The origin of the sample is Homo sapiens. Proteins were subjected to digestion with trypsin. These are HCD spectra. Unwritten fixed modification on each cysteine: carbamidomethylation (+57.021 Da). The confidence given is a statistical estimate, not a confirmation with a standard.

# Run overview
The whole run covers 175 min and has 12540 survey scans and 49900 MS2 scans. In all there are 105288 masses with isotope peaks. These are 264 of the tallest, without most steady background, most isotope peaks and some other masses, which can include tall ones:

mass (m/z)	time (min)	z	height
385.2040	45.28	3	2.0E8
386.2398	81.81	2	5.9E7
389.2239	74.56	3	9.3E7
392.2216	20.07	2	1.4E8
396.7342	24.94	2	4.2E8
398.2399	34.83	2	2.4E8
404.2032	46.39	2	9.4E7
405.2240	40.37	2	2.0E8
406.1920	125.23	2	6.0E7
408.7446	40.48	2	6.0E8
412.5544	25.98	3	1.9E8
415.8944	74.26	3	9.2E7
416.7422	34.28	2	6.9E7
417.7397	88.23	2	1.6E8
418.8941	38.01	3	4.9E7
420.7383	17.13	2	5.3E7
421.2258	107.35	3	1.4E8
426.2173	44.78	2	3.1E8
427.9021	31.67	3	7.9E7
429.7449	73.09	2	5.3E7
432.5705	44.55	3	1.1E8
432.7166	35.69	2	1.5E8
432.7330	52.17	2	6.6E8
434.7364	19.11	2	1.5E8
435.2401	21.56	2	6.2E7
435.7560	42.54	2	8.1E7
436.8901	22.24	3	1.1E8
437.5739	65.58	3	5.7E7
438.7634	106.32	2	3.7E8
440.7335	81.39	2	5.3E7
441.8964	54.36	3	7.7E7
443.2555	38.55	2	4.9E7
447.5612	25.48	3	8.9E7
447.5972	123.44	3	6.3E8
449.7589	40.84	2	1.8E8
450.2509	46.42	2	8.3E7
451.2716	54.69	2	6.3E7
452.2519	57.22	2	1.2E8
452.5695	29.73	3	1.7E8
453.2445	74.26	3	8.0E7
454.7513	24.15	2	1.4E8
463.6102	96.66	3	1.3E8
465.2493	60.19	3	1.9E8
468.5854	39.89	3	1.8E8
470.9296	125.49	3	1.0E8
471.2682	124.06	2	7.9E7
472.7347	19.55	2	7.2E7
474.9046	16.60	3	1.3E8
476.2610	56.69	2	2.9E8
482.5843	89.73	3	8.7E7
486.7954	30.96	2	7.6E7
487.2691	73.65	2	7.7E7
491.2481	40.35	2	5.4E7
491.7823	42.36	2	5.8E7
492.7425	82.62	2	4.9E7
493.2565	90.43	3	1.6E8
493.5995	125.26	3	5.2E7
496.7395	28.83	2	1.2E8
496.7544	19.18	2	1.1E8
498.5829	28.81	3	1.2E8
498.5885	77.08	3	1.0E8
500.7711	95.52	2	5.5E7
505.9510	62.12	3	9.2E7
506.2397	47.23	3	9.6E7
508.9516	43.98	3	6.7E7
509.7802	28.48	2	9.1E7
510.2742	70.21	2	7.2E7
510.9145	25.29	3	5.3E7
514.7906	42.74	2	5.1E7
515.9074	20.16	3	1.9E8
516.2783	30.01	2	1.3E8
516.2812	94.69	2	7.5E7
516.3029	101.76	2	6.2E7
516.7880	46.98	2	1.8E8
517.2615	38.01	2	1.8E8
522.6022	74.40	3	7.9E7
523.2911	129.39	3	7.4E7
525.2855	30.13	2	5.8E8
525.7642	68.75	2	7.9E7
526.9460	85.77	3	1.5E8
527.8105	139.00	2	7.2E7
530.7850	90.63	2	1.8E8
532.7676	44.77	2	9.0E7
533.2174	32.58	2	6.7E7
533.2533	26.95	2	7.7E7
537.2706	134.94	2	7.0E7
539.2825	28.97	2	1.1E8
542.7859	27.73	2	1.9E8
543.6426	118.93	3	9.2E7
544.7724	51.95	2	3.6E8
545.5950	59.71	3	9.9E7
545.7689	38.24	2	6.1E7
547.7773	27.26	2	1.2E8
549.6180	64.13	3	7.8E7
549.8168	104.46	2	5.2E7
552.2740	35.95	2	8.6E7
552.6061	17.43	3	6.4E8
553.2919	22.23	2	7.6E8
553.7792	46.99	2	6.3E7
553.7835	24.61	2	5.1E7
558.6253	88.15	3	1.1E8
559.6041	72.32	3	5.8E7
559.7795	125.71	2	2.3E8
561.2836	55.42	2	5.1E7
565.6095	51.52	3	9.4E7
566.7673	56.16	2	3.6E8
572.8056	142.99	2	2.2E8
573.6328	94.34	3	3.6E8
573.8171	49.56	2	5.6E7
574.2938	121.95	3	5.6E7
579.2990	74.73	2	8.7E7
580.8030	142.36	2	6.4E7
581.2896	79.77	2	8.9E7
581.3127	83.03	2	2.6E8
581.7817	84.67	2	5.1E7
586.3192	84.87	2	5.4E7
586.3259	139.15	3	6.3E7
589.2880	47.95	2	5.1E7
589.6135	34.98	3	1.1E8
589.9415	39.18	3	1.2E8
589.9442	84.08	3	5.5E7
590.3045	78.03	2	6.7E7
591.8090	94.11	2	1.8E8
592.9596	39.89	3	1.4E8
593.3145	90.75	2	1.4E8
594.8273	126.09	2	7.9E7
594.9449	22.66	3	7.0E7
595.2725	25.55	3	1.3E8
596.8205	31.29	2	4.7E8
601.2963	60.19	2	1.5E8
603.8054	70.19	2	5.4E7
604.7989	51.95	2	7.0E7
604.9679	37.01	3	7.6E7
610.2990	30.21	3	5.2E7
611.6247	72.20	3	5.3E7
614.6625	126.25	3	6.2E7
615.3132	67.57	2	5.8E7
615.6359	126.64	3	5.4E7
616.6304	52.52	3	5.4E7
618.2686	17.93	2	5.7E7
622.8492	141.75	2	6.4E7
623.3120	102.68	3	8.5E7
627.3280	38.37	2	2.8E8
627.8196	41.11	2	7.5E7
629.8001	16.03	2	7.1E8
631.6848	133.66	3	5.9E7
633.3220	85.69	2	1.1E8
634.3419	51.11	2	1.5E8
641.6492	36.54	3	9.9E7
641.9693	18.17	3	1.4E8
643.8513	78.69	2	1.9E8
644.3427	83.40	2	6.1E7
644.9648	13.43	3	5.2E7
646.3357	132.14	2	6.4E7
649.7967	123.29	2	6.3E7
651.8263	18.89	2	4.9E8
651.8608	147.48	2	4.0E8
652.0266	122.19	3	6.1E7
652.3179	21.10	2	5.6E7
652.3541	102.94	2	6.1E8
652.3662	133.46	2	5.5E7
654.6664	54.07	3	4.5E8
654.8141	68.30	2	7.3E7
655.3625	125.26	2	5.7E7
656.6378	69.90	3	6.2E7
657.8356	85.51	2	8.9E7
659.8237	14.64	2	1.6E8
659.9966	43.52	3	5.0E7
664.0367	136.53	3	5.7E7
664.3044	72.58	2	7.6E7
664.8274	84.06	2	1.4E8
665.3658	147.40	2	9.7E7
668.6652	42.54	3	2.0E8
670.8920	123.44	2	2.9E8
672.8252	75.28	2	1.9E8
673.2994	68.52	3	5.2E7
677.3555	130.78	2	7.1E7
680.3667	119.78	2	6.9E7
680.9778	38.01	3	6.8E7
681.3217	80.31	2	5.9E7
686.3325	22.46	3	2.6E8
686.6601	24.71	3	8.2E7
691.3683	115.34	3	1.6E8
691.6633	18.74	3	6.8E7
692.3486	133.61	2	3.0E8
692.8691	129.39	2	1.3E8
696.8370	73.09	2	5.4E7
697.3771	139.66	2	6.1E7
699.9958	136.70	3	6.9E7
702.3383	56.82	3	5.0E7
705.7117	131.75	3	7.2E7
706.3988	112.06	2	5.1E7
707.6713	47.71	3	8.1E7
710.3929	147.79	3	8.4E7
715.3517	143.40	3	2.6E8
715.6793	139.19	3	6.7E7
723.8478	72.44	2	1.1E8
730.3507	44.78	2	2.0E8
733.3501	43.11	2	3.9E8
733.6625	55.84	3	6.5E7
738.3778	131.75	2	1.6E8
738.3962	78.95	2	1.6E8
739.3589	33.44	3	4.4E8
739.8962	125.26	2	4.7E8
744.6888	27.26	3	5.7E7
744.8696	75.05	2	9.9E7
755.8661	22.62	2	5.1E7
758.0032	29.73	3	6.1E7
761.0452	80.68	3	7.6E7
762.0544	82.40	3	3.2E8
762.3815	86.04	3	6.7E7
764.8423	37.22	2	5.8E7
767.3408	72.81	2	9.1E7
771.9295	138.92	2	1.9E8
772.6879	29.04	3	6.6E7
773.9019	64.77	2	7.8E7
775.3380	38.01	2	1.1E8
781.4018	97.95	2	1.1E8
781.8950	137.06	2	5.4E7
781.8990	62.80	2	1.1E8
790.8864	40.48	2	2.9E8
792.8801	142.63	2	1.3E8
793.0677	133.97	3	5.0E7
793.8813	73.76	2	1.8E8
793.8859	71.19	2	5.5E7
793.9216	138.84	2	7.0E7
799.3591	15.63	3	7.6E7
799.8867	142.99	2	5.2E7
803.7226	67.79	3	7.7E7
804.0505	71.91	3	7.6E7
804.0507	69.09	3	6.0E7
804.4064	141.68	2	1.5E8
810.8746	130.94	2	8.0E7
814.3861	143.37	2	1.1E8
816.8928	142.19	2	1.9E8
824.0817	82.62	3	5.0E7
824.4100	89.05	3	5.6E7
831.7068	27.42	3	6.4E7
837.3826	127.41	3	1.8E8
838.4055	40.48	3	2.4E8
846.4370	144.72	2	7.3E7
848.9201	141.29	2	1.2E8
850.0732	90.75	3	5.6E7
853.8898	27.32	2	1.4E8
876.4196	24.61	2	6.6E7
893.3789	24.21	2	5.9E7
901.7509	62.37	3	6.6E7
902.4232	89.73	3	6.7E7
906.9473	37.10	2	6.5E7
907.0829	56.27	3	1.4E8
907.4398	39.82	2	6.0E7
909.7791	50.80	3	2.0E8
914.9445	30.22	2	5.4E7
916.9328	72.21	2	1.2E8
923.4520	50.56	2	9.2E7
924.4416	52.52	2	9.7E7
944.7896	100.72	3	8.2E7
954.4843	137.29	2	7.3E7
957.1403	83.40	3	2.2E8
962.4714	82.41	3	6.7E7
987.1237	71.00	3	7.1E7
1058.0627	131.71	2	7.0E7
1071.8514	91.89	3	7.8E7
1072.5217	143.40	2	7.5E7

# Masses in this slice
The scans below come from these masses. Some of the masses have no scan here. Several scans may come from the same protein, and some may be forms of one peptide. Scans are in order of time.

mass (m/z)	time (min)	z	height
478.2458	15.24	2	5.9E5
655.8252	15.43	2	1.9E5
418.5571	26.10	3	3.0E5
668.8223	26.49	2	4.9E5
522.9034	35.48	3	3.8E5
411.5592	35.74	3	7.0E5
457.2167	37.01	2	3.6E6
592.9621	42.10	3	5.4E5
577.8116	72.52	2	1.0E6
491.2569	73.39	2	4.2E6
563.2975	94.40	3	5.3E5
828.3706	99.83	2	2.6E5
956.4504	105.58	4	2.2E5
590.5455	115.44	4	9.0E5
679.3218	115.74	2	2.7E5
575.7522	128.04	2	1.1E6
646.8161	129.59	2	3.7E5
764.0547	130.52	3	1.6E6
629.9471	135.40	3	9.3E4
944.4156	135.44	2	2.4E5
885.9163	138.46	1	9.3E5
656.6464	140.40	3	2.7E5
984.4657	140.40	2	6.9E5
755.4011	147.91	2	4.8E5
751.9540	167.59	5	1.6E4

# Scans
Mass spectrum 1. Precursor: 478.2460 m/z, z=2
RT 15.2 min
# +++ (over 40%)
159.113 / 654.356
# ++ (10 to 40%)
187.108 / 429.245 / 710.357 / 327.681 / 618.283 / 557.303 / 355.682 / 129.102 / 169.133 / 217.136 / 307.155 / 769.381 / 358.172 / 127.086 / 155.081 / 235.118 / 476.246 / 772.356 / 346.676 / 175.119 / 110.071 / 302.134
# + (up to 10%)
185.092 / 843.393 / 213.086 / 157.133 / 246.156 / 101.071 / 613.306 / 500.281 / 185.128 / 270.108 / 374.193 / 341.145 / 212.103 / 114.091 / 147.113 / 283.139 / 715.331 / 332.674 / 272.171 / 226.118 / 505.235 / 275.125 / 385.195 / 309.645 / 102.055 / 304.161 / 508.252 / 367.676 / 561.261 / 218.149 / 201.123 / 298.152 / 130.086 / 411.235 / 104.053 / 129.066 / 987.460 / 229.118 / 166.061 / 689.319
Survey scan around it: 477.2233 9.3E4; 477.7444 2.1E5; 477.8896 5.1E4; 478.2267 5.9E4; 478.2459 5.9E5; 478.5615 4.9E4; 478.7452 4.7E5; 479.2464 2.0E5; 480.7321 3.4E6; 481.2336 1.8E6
Peptide candidates:
* SVDPGAPNAK [very strong, 99%]
Source protein: Talin-2 (TLN2, Q9Y4G6)
Explained peaks: 159.11 a2, 654.36 y7, 187.11 b2, 429.25 y4, 327.68 y7^2+, 557.30 y6, 129.10 y1-H2O, 769.38 y8, 127.09 internal-PG-CO, 155.08 internal-PG, 302.13 b3, 185.09 internal-DP-CO, 213.09 internal-DP, 101.07 internal-GA-CO, 500.28 y5, 270.11 internal-DPG, 341.15 internal-DPGA, 212.10 internal-PN, 147.11 y1, 283.14 internal-APN, 226.12 internal-PGA, 385.20 y8^2+, 508.25 internal-PGAPNA, 218.15 y2, 201.12 y2-NH3, 130.09 y1-NH3, 411.24 y4-H2O, 129.07 internal-GA

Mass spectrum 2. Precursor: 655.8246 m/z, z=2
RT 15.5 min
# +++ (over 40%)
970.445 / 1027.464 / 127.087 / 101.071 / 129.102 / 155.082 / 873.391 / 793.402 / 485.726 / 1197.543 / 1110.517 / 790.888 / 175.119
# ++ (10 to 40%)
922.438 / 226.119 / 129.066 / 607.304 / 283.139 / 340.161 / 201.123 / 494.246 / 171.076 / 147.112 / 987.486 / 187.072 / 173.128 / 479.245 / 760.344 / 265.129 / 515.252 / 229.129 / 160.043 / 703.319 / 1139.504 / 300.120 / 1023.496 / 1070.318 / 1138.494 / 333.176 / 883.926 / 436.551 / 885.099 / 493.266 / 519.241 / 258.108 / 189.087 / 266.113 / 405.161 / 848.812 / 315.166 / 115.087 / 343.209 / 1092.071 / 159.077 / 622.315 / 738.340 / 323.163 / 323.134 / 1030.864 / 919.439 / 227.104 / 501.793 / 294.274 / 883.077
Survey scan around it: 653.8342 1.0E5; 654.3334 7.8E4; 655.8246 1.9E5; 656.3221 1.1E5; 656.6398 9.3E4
Peptide candidates:
* ISSTESVQGSTSK [very strong, 99%]
Source protein: Heat shock protein 75 kDa, mitochondrial (TRAP1, Q12931)
Explained peaks: 101.07 imm(Q), 129.10 y1-H2O, 793.40 y8, 1197.54 y12, 1110.52 y11, 922.44 y9, 607.30 y6, 201.12 b2, 147.11 y1, 173.13 a2, 479.25 y5, 1023.50 y10

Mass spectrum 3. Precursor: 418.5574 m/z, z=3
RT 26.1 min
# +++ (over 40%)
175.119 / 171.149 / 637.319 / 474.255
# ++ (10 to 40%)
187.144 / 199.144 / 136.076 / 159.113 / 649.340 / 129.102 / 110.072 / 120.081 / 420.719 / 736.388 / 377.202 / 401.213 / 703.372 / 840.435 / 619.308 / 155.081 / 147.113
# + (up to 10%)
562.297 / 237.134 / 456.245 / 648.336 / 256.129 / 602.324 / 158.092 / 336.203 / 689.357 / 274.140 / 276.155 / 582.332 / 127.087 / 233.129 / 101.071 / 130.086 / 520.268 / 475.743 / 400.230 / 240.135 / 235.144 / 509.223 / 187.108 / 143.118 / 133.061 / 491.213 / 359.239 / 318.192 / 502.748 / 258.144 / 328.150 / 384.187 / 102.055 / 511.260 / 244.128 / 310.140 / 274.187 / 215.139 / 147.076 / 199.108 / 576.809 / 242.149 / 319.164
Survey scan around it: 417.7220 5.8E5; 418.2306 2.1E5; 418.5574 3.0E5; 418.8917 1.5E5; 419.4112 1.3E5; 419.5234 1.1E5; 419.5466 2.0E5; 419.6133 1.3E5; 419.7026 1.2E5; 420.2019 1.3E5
Peptide candidates:
* TLAQHTQDIAR [very strong, 99%]
Source protein: EMILIN-3 (EMILIN3, Q9NT22)
Explained peaks: 175.12 y1, 187.14 a2, 110.07 imm(H), 420.72 y7^2+, 703.37 y6, 840.44 y7, 602.32 y5, 158.09 y1-NH3, 101.07 imm(Q), 520.27 y9^2+, 475.74 y8-H2O^2+, 359.24 y3, 511.26 y9-H2O^2+, 215.14 b2, 576.81 y10^2+

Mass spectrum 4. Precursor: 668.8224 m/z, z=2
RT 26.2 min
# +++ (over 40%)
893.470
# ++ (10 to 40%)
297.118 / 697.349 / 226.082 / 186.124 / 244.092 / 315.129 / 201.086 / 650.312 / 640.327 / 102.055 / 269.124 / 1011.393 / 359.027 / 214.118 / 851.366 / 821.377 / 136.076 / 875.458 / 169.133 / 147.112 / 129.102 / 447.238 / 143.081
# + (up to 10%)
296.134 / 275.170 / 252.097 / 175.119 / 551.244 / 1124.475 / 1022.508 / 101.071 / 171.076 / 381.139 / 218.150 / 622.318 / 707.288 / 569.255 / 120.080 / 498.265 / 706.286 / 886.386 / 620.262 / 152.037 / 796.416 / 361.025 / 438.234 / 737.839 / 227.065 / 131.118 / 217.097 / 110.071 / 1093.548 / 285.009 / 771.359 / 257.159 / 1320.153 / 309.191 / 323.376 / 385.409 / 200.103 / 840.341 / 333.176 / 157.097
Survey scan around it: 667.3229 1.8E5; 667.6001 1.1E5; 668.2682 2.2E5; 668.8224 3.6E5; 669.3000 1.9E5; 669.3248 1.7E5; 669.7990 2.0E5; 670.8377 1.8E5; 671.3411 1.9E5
Peptide candidates:
* ENAEPVGTTYQK [very strong, 99%]
Source protein: Drebrin (DBN1, Q16643)
Explained peaks: 893.47 y8, 297.12 b3-H2O, 697.35 y6, 226.08 b2-H2O, 244.09 b2, 315.13 b3, 201.09 internal-AE, 640.33 y5, 102.06 a1, 136.08 imm(Y), 875.46 y8-H2O, 147.11 y1, 129.10 y1-H2O, 447.24 y8^2+, 275.17 y2, 1022.51 y9, 101.07 imm(Q), 622.32 y5-H2O, 796.42 y7, 438.23 y3, 227.07 b2-NH3, 1093.55 y10, 257.16 y2-H2O, 157.10 internal-VG

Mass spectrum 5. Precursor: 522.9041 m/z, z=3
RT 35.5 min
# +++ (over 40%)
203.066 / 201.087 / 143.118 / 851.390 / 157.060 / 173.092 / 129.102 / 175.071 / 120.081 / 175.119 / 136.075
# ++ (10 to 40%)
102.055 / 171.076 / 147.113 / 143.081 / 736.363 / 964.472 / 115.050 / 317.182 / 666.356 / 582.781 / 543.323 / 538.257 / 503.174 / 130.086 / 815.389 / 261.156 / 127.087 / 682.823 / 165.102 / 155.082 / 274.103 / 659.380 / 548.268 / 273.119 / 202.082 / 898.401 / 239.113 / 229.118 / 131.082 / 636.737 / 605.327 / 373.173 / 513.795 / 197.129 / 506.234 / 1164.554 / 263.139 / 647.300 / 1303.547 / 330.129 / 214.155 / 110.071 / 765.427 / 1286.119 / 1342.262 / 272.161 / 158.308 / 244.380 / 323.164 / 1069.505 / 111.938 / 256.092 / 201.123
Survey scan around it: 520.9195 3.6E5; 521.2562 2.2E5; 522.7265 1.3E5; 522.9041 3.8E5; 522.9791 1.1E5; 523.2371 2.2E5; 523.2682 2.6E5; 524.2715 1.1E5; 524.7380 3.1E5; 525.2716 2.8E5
Peptide candidates:
* SDAEAEIDMENSKK [very strong, 99%]
Source protein: Talin-2 (TLN2, Q9Y4G6)
Explained peaks: 203.07 b2, 851.39 y7, 129.10 y1-H2O, 175.07 a2, 102.06 imm(E), 147.11 y1, 736.36 y6, 964.47 y8, 582.78 y10^2+, 538.26 y9-H2O^2+, 130.09 y1-NH3, 682.82 y12^2+, 274.10 b3, 605.33 y5, 1164.55 y10, 647.30 y11^2+, 330.13 internal-EAE, 256.09 b3-H2O

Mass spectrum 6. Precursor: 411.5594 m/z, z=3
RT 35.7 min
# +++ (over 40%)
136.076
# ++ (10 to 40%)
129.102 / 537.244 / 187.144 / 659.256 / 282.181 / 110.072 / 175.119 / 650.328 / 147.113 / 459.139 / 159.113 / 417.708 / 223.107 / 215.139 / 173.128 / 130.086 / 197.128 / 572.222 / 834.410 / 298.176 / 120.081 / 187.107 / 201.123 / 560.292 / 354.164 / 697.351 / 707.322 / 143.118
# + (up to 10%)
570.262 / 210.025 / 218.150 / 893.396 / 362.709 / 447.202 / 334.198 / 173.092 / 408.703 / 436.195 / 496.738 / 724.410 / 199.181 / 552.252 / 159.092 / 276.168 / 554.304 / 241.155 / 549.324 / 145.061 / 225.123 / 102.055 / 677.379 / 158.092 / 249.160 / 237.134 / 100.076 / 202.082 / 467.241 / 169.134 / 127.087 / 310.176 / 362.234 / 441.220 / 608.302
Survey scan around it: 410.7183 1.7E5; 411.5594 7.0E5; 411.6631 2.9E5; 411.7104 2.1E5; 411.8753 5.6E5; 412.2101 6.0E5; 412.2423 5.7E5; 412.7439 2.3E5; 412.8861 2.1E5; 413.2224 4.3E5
Peptide candidates:
* LSVVHTNTYAK [very strong, 99%]
Source protein: Disintegrin and metalloproteinase domain-containing protein 22 (ADAM22, Q9P0K1)
Explained peaks: 136.08 imm(Y), 129.10 y1-H2O, 282.18 b3-H2O, 110.07 imm(H), 147.11 y1, 417.71 y7^2+, 173.13 a2, 130.09 y1-NH3, 834.41 y7, 201.12 b2, 560.29 y10^2+, 697.35 y6, 218.15 y2, 408.70 y7-H2O^2+, 467.24 y8^2+

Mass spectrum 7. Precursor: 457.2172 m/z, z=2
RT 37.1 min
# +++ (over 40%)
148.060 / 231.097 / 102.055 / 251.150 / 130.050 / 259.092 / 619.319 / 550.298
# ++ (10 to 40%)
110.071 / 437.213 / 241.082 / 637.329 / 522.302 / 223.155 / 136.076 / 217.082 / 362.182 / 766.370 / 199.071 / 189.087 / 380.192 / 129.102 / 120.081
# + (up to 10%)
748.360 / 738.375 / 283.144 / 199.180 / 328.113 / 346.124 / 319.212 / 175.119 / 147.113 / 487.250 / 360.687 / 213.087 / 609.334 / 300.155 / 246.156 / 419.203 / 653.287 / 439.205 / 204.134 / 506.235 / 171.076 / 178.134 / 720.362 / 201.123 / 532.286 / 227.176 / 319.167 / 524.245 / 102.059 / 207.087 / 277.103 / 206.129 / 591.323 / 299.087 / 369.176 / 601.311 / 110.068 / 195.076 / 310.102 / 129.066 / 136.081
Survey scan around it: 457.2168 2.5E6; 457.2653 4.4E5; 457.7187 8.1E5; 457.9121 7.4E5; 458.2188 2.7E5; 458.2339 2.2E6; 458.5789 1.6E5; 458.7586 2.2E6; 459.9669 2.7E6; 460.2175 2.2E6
Peptide candidates:
* HLEGLSEE [very strong, 99%]
Source protein: Phosphoglycerate mutase 1 (PGAM1, P18669)
Explained peaks: 148.06 y1, 102.06 imm(E), 251.15 b2, 130.05 y1-H2O, 259.09 y2-H2O, 619.32 b6-H2O, 550.30 b5, 110.07 imm(H), 437.21 b4, 637.33 b6, 522.30 a5, 223.16 a2, 217.08 internal-SE, 362.18 b3-H2O, 766.37 b7, 199.07 internal-SE-H2O, 189.09 internal-SE-CO, 380.19 b3, 748.36 b7-H2O, 738.38 a7, 346.12 y3-H2O, 609.33 a6, 300.16 internal-LEG, 419.20 b4-H2O, 201.12 internal-LS, 532.29 b5-H2O, 319.17 b6^2+, 277.10 y2

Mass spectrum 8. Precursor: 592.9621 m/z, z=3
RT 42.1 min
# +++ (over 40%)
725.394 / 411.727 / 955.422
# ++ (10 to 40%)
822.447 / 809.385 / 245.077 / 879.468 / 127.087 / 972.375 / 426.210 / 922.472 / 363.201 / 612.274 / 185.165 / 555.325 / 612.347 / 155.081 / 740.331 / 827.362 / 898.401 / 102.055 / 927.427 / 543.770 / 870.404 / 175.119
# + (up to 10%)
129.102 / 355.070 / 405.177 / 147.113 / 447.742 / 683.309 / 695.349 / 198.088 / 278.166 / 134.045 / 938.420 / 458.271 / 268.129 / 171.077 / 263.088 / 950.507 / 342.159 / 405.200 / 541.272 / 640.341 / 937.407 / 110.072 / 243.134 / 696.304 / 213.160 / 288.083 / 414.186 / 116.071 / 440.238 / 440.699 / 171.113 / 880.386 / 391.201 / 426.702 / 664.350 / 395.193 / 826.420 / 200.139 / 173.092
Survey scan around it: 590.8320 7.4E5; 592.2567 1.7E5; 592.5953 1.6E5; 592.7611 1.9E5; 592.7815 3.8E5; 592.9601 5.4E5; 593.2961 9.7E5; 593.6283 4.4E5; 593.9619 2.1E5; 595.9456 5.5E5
Peptide candidates: not identified

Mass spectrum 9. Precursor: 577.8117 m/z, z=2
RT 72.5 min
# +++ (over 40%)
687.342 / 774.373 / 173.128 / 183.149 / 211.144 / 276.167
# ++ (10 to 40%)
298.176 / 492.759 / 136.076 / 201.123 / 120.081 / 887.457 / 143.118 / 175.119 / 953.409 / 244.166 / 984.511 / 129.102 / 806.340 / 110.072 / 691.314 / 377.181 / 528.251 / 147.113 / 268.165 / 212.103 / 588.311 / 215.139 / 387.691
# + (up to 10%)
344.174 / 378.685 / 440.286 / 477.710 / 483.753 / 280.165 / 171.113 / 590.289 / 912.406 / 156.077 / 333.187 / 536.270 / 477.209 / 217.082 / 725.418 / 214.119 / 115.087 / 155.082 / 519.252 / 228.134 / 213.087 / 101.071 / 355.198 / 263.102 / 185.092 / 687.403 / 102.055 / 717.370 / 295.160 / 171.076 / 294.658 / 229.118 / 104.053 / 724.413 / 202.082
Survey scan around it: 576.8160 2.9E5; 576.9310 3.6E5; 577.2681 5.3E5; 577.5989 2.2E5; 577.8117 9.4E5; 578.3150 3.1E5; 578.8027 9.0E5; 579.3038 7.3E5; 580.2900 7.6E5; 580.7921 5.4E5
Peptide candidates:
* GLPLSPAADSAR [very strong, 99%]
Source protein: WD repeat-containing protein 7 (WDR7, Q9Y4E6)
Explained peaks: 687.34 y7, 774.37 y8, 298.18 internal-PLS, 492.76 y10^2+, 887.46 y9, 143.12 a2, 175.12 y1, 984.51 y10, 268.17 b3, 387.69 y8^2+, 344.17 y7^2+, 378.69 y8-H2O^2+, 483.75 y10-H2O^2+, 280.17 internal-PLS-H2O, 171.11 b2, 590.29 y6, 333.19 y3, 519.25 y5

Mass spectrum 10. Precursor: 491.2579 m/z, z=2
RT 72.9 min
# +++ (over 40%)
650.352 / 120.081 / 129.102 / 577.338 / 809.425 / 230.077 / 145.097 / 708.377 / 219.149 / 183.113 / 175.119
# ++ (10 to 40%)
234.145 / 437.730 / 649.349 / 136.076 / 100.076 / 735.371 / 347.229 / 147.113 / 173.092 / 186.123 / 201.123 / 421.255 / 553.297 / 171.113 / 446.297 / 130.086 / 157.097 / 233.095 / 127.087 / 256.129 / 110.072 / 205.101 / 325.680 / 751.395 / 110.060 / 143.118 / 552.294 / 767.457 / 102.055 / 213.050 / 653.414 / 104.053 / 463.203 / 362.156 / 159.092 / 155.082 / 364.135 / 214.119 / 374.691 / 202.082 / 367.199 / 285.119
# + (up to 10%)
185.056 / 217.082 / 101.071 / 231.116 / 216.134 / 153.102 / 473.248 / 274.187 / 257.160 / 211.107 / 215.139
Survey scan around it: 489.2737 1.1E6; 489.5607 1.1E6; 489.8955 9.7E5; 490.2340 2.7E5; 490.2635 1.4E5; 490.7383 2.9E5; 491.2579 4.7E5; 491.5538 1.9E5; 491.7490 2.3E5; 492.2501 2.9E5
Peptide candidates:
* ATTMMVLSK [very strong, 99%]
Source protein: Asparaginyl-tRNA synthetase (NARS2, Q96I59)
Explained peaks: 129.10 y1-H2O, 577.34 y5, 809.43 y7, 145.10 a2, 708.38 y6, 234.15 y2, 347.23 y3, 147.11 y1, 173.09 b2, 446.30 y4, 130.09 y1-NH3, 256.13 b3-H2O, 104.05 imm(M), 463.20 internal-TMMV, 362.16 internal-MMV, 155.08 b2-H2O, 364.14 internal-TMM, 216.13 y2-H2O, 215.14 y4-NH3^2+

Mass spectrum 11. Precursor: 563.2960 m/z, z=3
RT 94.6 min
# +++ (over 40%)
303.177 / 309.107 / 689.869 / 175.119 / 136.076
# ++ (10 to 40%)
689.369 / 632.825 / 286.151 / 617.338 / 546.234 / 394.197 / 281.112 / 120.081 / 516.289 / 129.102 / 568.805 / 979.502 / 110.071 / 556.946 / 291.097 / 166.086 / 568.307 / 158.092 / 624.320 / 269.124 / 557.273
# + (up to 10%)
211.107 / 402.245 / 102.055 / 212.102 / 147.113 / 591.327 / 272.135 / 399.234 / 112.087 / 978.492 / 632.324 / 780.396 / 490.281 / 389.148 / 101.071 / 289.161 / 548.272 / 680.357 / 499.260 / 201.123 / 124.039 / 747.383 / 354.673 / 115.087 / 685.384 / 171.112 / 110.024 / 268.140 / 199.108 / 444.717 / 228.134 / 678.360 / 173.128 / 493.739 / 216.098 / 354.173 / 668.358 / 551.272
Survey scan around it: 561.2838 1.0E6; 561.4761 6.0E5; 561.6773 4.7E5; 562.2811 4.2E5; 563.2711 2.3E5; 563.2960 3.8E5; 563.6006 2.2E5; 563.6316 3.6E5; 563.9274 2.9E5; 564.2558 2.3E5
Peptide candidates:
* KSLELNPNNSTAMLR [strong, 90%]
Source protein: Protein SGT1 homolog (SUGT1, Q9Y2Z0)
Explained peaks: 175.12 y1, 158.09 y1-NH3, 102.06 imm(E), 591.33 y5, 112.09 imm(R-NH3), 780.40 y14^2+, 490.28 y4, 685.38 b6, 199.11 b2-NH3, 444.72 y8-H2O^2+, 678.36 y6, 493.74 y9-NH3^2+, 668.36 b6-NH3

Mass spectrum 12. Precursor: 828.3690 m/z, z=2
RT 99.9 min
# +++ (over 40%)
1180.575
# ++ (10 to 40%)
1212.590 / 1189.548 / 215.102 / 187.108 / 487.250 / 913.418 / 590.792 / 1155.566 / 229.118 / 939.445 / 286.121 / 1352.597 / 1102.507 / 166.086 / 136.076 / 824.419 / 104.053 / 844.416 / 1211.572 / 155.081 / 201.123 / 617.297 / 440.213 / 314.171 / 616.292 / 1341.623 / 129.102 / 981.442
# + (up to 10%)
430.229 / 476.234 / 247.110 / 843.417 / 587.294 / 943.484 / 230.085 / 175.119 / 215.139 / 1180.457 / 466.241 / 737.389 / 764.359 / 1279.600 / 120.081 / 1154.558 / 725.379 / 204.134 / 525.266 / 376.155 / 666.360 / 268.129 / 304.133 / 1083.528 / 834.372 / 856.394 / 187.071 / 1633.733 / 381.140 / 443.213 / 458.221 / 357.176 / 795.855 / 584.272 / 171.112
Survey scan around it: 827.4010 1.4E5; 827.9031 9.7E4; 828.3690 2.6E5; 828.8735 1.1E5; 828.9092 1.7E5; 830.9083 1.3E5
Peptide candidates:
* ATMYSYDSASIQYR [very strong, 99%]
Source protein: Gamma-aminobutyric acid receptor subunit beta-1 (GABRB1, P18505)
Explained peaks: 1189.55 y10, 939.45 y8, 286.12 b3-H2O, 1352.60 y11, 1102.51 y9, 136.08 imm(Y), 824.42 y7, 104.05 imm(M), 155.08 b2-H2O, 175.12 y1, 466.24 y3, 737.39 y6, 666.36 y5, 304.13 b3

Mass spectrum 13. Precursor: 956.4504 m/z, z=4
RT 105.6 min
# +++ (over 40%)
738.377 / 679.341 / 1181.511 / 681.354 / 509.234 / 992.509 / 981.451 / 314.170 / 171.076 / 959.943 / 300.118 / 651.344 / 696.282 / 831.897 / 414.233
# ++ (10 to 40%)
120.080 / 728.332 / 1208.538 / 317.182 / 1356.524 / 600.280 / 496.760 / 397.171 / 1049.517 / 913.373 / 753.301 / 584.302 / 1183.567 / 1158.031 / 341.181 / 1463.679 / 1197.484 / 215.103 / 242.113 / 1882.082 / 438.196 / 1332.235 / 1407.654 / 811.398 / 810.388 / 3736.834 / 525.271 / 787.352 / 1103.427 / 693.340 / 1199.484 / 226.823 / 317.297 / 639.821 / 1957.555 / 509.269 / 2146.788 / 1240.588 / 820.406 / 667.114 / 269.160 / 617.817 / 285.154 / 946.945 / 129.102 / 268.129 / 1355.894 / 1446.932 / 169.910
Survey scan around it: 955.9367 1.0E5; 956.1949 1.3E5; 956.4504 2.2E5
Peptide candidates: unidentified

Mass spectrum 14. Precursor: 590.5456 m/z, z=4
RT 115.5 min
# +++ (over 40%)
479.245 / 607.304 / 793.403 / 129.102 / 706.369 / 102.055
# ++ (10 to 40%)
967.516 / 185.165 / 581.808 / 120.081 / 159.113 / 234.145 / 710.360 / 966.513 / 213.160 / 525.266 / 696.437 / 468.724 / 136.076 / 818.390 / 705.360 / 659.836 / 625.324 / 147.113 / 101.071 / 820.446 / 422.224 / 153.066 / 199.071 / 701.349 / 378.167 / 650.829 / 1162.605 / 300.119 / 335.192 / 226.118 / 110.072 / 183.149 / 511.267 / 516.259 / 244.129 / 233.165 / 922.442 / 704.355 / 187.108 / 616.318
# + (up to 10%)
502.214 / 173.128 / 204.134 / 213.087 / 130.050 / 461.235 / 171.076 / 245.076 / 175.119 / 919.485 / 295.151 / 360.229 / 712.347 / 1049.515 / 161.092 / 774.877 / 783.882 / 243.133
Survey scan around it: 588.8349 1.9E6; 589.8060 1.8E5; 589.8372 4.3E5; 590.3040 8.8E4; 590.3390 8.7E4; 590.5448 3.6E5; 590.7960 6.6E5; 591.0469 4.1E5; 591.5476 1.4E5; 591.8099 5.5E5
Against scan 2, this peptide measures about 1048.52 Da heavier. Shared peaks include scan 2's y1, y5, y6, y8 and y9.
Peptide candidates:
* DKEEPLHSIISSTESVQGSTSK [very strong, 99%]
Source protein: Heat shock protein 75 kDa, mitochondrial (TRAP1, Q12931)
Explained peaks: 479.25 y5, 607.30 y6, 793.40 y8, 129.10 y1-H2O, 706.37 y7, 102.06 imm(E), 581.81 b10^2+, 159.11 internal-SV-CO, 234.15 y2, 710.36 b13-H2O^2+, 525.27 b9^2+, 468.72 b8^2+, 818.39 b15-H2O^2+, 659.84 b12-H2O^2+, 625.32 b11^2+, 147.11 y1, 101.07 imm(Q), 422.22 y4, 1162.61 b10, 335.19 y3, 226.12 b2-H2O, 110.07 imm(H), 516.26 b9-H2O^2+, 244.13 b2, 922.44 y9, 187.11 internal-SV, 616.32 b11-H2O^2+, 502.21 b4, 461.24 y5-H2O, 295.15 y6-H2O^2+, 712.35 b6, 1049.52 b9, 774.88 b14-H2O^2+, 783.88 b14^2+

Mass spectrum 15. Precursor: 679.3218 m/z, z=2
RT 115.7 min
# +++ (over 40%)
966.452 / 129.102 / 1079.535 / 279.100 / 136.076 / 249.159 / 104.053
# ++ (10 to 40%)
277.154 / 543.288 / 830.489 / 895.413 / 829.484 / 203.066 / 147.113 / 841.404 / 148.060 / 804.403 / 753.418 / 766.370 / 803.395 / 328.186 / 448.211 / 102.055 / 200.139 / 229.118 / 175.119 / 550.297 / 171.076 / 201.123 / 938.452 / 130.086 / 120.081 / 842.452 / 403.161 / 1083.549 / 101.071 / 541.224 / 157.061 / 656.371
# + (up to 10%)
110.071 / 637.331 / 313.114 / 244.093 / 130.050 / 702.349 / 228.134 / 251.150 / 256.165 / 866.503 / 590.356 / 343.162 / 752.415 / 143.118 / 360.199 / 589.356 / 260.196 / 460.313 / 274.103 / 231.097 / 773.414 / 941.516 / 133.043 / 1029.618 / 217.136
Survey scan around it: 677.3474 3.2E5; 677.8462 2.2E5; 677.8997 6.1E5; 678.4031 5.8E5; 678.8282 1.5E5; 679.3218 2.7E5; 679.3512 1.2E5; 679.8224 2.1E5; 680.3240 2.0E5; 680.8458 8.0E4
Against scan 7, this peptide measures about 444.21 Da heavier. The peaks in common include scan 7's b2, b5, b6, b7 and y1.
Peptide candidates:
* HLEGLSEEAIME [very strong, 99%]
Source protein: Phosphoglycerate mutase 1 (PGAM1, P18669)
Explained peaks: 966.45 b9, 1079.54 b10, 279.10 y2, 104.05 imm(M), 895.41 b8, 148.06 y1, 766.37 b7, 448.21 b8^2+, 102.06 imm(E), 550.30 b5, 938.45 a9, 110.07 imm(H), 637.33 b6, 130.05 y1-H2O, 251.15 b2

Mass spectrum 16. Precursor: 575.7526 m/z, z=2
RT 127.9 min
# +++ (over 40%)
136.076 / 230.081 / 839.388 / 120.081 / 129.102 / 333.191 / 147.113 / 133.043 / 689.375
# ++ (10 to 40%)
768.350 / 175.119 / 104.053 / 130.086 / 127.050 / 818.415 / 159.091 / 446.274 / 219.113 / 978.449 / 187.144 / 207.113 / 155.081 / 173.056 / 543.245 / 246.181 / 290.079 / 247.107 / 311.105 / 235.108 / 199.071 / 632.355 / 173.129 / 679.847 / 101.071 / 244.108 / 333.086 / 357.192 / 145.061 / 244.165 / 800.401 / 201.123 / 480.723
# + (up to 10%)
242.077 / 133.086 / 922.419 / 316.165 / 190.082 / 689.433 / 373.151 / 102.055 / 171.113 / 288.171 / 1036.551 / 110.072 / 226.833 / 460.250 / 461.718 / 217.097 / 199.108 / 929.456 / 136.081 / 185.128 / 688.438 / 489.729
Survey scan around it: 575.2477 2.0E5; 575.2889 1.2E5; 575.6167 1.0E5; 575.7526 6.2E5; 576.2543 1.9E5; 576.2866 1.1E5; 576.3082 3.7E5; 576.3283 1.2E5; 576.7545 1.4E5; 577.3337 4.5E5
Peptide candidates:
* GDCEGWLWK [very strong, 99%]
Source protein: Connector enhancer of kinase suppressor of ras 2 (CNKSR2, Q8WXI2)
Explained peaks: 129.10 y1-H2O, 333.19 y2, 147.11 y1, 133.04 imm(C(cam)), 689.38 y5, 130.09 y1-NH3, 818.42 y6, 159.09 imm(W), 446.27 y3, 978.45 y7, 173.06 b2, 632.36 y4, 333.09 b3, 357.19 internal-GWL, 145.06 a2, 800.40 y6-H2O, 480.72 y7-H2O^2+, 316.17 y2-NH3, 373.15 internal-EGW, 102.06 imm(E), 489.73 y7^2+

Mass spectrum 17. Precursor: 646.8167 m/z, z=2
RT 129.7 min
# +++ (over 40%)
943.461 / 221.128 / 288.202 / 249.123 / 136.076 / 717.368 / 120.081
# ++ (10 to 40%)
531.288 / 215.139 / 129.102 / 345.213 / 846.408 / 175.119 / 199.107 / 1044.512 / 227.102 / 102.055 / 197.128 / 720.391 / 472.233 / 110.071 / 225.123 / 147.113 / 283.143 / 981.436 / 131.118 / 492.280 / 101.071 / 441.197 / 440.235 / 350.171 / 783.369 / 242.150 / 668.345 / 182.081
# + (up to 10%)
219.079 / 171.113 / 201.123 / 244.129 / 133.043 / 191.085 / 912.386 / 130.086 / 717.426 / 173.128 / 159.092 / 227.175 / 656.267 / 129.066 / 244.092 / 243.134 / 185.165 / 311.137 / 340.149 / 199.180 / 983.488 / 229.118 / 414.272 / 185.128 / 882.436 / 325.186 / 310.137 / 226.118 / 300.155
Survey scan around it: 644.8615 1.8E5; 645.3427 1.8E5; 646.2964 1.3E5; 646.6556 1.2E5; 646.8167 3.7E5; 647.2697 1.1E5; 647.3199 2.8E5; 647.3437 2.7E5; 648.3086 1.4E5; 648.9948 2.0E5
Peptide candidates:
* TFTPEWGADLR [very strong, 99%]
Source protein: Asparaginyl-tRNA synthetase (NARS2, Q96I59)
Explained peaks: 943.46 y8, 221.13 a2, 288.20 y2, 249.12 b2, 717.37 y6, 120.08 imm(F), 531.29 y5, 846.41 y7, 175.12 y1, 199.11 internal-TP, 1044.51 y9, 227.10 internal-PE, 102.06 imm(E), 472.23 y8^2+, 101.07 internal-GA-CO, 350.17 b3, 171.11 internal-TP-CO, 201.12 internal-DL-CO, 159.09 imm(W), 656.27 internal-PEWGAD, 129.07 internal-GA, 244.09 internal-GAD, 229.12 internal-DL, 300.16 internal-ADL

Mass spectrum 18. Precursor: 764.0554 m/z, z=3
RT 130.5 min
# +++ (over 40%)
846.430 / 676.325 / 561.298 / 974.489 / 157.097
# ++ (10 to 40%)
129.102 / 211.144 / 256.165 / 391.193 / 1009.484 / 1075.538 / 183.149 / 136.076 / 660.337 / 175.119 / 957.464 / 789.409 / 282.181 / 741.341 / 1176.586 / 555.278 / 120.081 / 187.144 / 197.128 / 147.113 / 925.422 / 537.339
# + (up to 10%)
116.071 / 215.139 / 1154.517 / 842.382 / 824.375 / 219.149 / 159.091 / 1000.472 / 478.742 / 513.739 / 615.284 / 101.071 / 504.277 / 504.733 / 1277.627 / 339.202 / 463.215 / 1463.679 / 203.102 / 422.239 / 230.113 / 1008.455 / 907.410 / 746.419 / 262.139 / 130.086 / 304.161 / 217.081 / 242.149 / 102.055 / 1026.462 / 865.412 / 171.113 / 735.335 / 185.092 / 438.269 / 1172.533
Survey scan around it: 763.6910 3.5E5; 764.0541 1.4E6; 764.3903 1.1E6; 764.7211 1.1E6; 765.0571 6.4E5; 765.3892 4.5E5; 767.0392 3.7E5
Peptide candidates: unassigned

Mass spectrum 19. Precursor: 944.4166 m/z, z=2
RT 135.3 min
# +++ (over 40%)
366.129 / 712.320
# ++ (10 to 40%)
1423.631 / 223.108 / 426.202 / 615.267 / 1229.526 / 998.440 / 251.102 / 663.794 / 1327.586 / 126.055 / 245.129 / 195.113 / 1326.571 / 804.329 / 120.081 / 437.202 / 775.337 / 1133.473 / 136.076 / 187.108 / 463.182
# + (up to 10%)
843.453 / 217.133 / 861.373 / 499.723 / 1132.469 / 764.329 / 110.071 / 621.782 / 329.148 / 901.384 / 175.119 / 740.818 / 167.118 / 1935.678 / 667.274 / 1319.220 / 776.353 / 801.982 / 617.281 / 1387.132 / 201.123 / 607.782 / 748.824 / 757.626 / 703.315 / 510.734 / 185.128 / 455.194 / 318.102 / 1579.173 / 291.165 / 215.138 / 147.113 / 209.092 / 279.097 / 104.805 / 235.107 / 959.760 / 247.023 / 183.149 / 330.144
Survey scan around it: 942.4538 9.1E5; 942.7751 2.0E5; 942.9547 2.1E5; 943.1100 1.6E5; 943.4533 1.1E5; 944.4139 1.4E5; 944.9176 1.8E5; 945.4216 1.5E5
Peptide candidates:
* SYDVPPPPMEPDHPFY [very strong, 99%]
Source protein: Phosphoglycerate mutase 1 (PGAM1, P18669) (or a close relative)
Explained peaks: 366.13 b3, 712.32 y12^2+, 1423.63 y12, 223.11 a2, 426.20 y3, 615.27 y10^2+, 1229.53 y10, 251.10 b2, 663.79 y11^2+, 1327.59 y11 iso1, 245.13 internal-PF, 195.11 internal-PP, 1326.57 y11, 120.08 imm(F), 775.34 y6, 136.08 imm(Y), 217.13 internal-PF-CO, 1132.47 y9, 110.07 imm(H), 329.15 y2, 167.12 internal-PP-CO, 667.27 internal-PPMEPD, 703.32 y12-H2O^2+, 455.19 internal-PPME, 279.10 internal-YD

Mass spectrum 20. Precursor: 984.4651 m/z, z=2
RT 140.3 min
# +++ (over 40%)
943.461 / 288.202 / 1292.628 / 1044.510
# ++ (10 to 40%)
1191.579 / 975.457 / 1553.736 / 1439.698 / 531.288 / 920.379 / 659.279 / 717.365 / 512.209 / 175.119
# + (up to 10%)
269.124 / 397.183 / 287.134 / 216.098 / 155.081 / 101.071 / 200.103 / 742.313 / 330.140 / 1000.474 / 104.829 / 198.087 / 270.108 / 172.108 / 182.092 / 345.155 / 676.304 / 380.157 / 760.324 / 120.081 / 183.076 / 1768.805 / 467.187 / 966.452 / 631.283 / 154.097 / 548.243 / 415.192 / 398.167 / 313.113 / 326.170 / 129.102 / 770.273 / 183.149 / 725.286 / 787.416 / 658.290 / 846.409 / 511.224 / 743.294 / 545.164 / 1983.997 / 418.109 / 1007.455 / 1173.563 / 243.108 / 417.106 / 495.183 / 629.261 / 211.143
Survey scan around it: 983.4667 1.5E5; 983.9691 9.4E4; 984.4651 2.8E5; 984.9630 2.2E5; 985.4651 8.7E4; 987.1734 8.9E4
Against scan 17, the neutral mass is about 675.30 Da heavier. Shared peaks include scan 17's y1, y2, y5, y6, y7, y8 and y9.
Peptide candidates:
* QASQNFTFTPEWGADLR [very strong, 99%]
Source protein: Asparaginyl-tRNA synthetase (NARS2, Q96I59)
Explained peaks: 943.46 y8, 288.20 y2, 1292.63 y11, 1044.51 y9, 1191.58 y10, 975.46 p-H2O^2+, 1553.74 y13, 1439.70 y12, 531.29 y5, 659.28 b6-NH3, 717.37 y6, 512.21 b5-NH3, 175.12 y1, 269.12 b3-H2O, 397.18 b4-H2O, 287.13 b3, 216.10 internal-SQ, 101.07 a1, 200.10 b2, 330.14 internal-SQN, 198.09 internal-SQ-H2O, 270.11 b3-NH3, 172.11 a2, 182.09 b2-H2O, 676.30 b6, 760.32 b7-NH3, 120.08 imm(F), 183.08 b2-NH3, 415.19 b4, 398.17 b4-NH3, 658.29 b6-H2O, 846.41 y7, 511.22 b5-H2O, 1007.46 b9-H2O, 1173.56 y10-H2O, 243.11 internal-QN

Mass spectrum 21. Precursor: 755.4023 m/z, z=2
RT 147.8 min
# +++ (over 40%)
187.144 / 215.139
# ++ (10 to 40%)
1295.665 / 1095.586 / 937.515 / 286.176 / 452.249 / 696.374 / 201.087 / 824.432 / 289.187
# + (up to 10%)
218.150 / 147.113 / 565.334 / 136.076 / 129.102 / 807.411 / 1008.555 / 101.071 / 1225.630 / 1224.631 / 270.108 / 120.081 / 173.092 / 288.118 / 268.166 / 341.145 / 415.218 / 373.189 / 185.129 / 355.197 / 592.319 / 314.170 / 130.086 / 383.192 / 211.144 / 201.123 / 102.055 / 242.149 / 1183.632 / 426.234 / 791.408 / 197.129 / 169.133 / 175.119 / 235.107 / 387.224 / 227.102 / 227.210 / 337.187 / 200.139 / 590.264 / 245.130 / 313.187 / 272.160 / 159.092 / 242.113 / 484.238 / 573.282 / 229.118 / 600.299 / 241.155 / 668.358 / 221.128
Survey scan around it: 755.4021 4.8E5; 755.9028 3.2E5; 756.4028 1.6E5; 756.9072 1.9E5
Peptide candidates:
* TLAESALQMLYAAK [very strong, 99%]
Source protein: Talin-2 (TLN2, Q9Y4G6)
Explained peaks: 187.14 a2, 215.14 b2, 1295.67 y12, 1095.59 y10, 937.52 y8, 286.18 b3, 452.25 y4, 696.37 y6, 201.09 internal-AE, 824.43 y7, 289.19 y3, 218.15 y2, 147.11 y1, 565.33 y5, 136.08 imm(Y), 129.10 y1-H2O, 807.41 y7-NH3, 1008.56 y9, 101.07 imm(Q), 1225.63 y11 iso1, 1224.63 y11, 270.11 internal-AES-H2O, 173.09 internal-AE-CO, 288.12 internal-AES, 268.17 b3-H2O, 415.22 b4, 373.19 internal-LQM, 185.13 internal-LA, 314.17 internal-LAE, 130.09 y1-NH3, 201.12 y2-NH3, 102.06 imm(E), 242.15 internal-LQ, 197.13 b2-H2O, 235.11 internal-YA, 387.22 a4, 200.14 y2-H2O, 245.13 internal-ML, 313.19 internal-ALQ, 272.16 y3-NH3, 484.24 b5-H2O, 573.28 b6, 668.36 b7-H2O

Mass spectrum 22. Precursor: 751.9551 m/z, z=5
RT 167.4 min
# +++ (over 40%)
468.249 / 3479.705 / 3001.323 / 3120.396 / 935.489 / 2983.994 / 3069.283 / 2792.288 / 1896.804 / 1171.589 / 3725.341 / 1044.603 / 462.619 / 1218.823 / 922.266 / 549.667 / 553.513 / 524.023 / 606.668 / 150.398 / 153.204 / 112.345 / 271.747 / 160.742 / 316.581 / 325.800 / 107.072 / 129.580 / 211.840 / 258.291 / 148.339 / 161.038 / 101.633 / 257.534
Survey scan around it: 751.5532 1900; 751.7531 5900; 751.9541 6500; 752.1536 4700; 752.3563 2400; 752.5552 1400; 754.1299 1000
Peptide candidates: no peptide assigned

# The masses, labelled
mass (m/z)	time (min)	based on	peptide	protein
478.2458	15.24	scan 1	SVDPGAPNAK	TLN2
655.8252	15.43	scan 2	ISSTESVQGSTSK	TRAP1
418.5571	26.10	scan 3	TLAQHTQDIAR	EMILIN3
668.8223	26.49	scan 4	ENAEPVGTTYQK	DBN1
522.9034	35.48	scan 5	SDAEAEIDMENSKK	TLN2
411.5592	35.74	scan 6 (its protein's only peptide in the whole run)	LSVVHTNTYAK	ADAM22 (rests on one peptide)
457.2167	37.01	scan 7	HLEGLSEE	PGAM1
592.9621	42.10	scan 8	not assigned	-
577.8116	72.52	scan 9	GLPLSPAADSAR	WDR7
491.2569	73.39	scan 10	ATTMMVLSK	NARS2
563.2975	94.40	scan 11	KSLELNPNNSTAMLR	SUGT1
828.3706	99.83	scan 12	ATMYSYDSASIQYR	GABRB1
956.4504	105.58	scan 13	not assigned	-
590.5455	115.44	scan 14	DKEEPLHSIISSTESVQGSTSK	TRAP1
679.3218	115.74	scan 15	HLEGLSEEAIME	PGAM1
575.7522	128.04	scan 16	GDCEGWLWK	CNKSR2
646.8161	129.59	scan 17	TFTPEWGADLR	NARS2
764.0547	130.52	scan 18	not assigned	-
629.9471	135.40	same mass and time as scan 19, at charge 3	SYDVPPPPMEPDHPFY	PGAM1 (or a close relative)
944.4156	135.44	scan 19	SYDVPPPPMEPDHPFY	PGAM1 (or a close relative)
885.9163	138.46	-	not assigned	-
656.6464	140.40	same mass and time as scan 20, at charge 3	QASQNFTFTPEWGADLR	NARS2
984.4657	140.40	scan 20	QASQNFTFTPEWGADLR	NARS2
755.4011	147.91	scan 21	TLAESALQMLYAAK	TLN2
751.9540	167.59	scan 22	not assigned	-

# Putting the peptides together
- Scans 1, 5 and 21: 3 peptides of Talin-2 (TLN2, Q9Y4G6). These scans cover residues 845-858, 1325-1334 and 1769-1782 of its 2542 residues.
- Scans 2 and 14: 2 peptides of Heat shock protein 75 kDa, mitochondrial (TRAP1, Q12931). These scans cover residues 66-87 of its 704 residues.
- Scans 7, 15 and 19: 3 peptides of Phosphoglycerate mutase 1 (PGAM1, P18669). These scans cover residues 118-133 and 196-207 of its 254 residues. 1 of the peptides could also come from a close relative.
- Scans 10, 17 and 20: 3 peptides of Asparaginyl-tRNA synthetase (NARS2, Q96I59). These scans cover residues 282-290 and 332-348 of its 477 residues.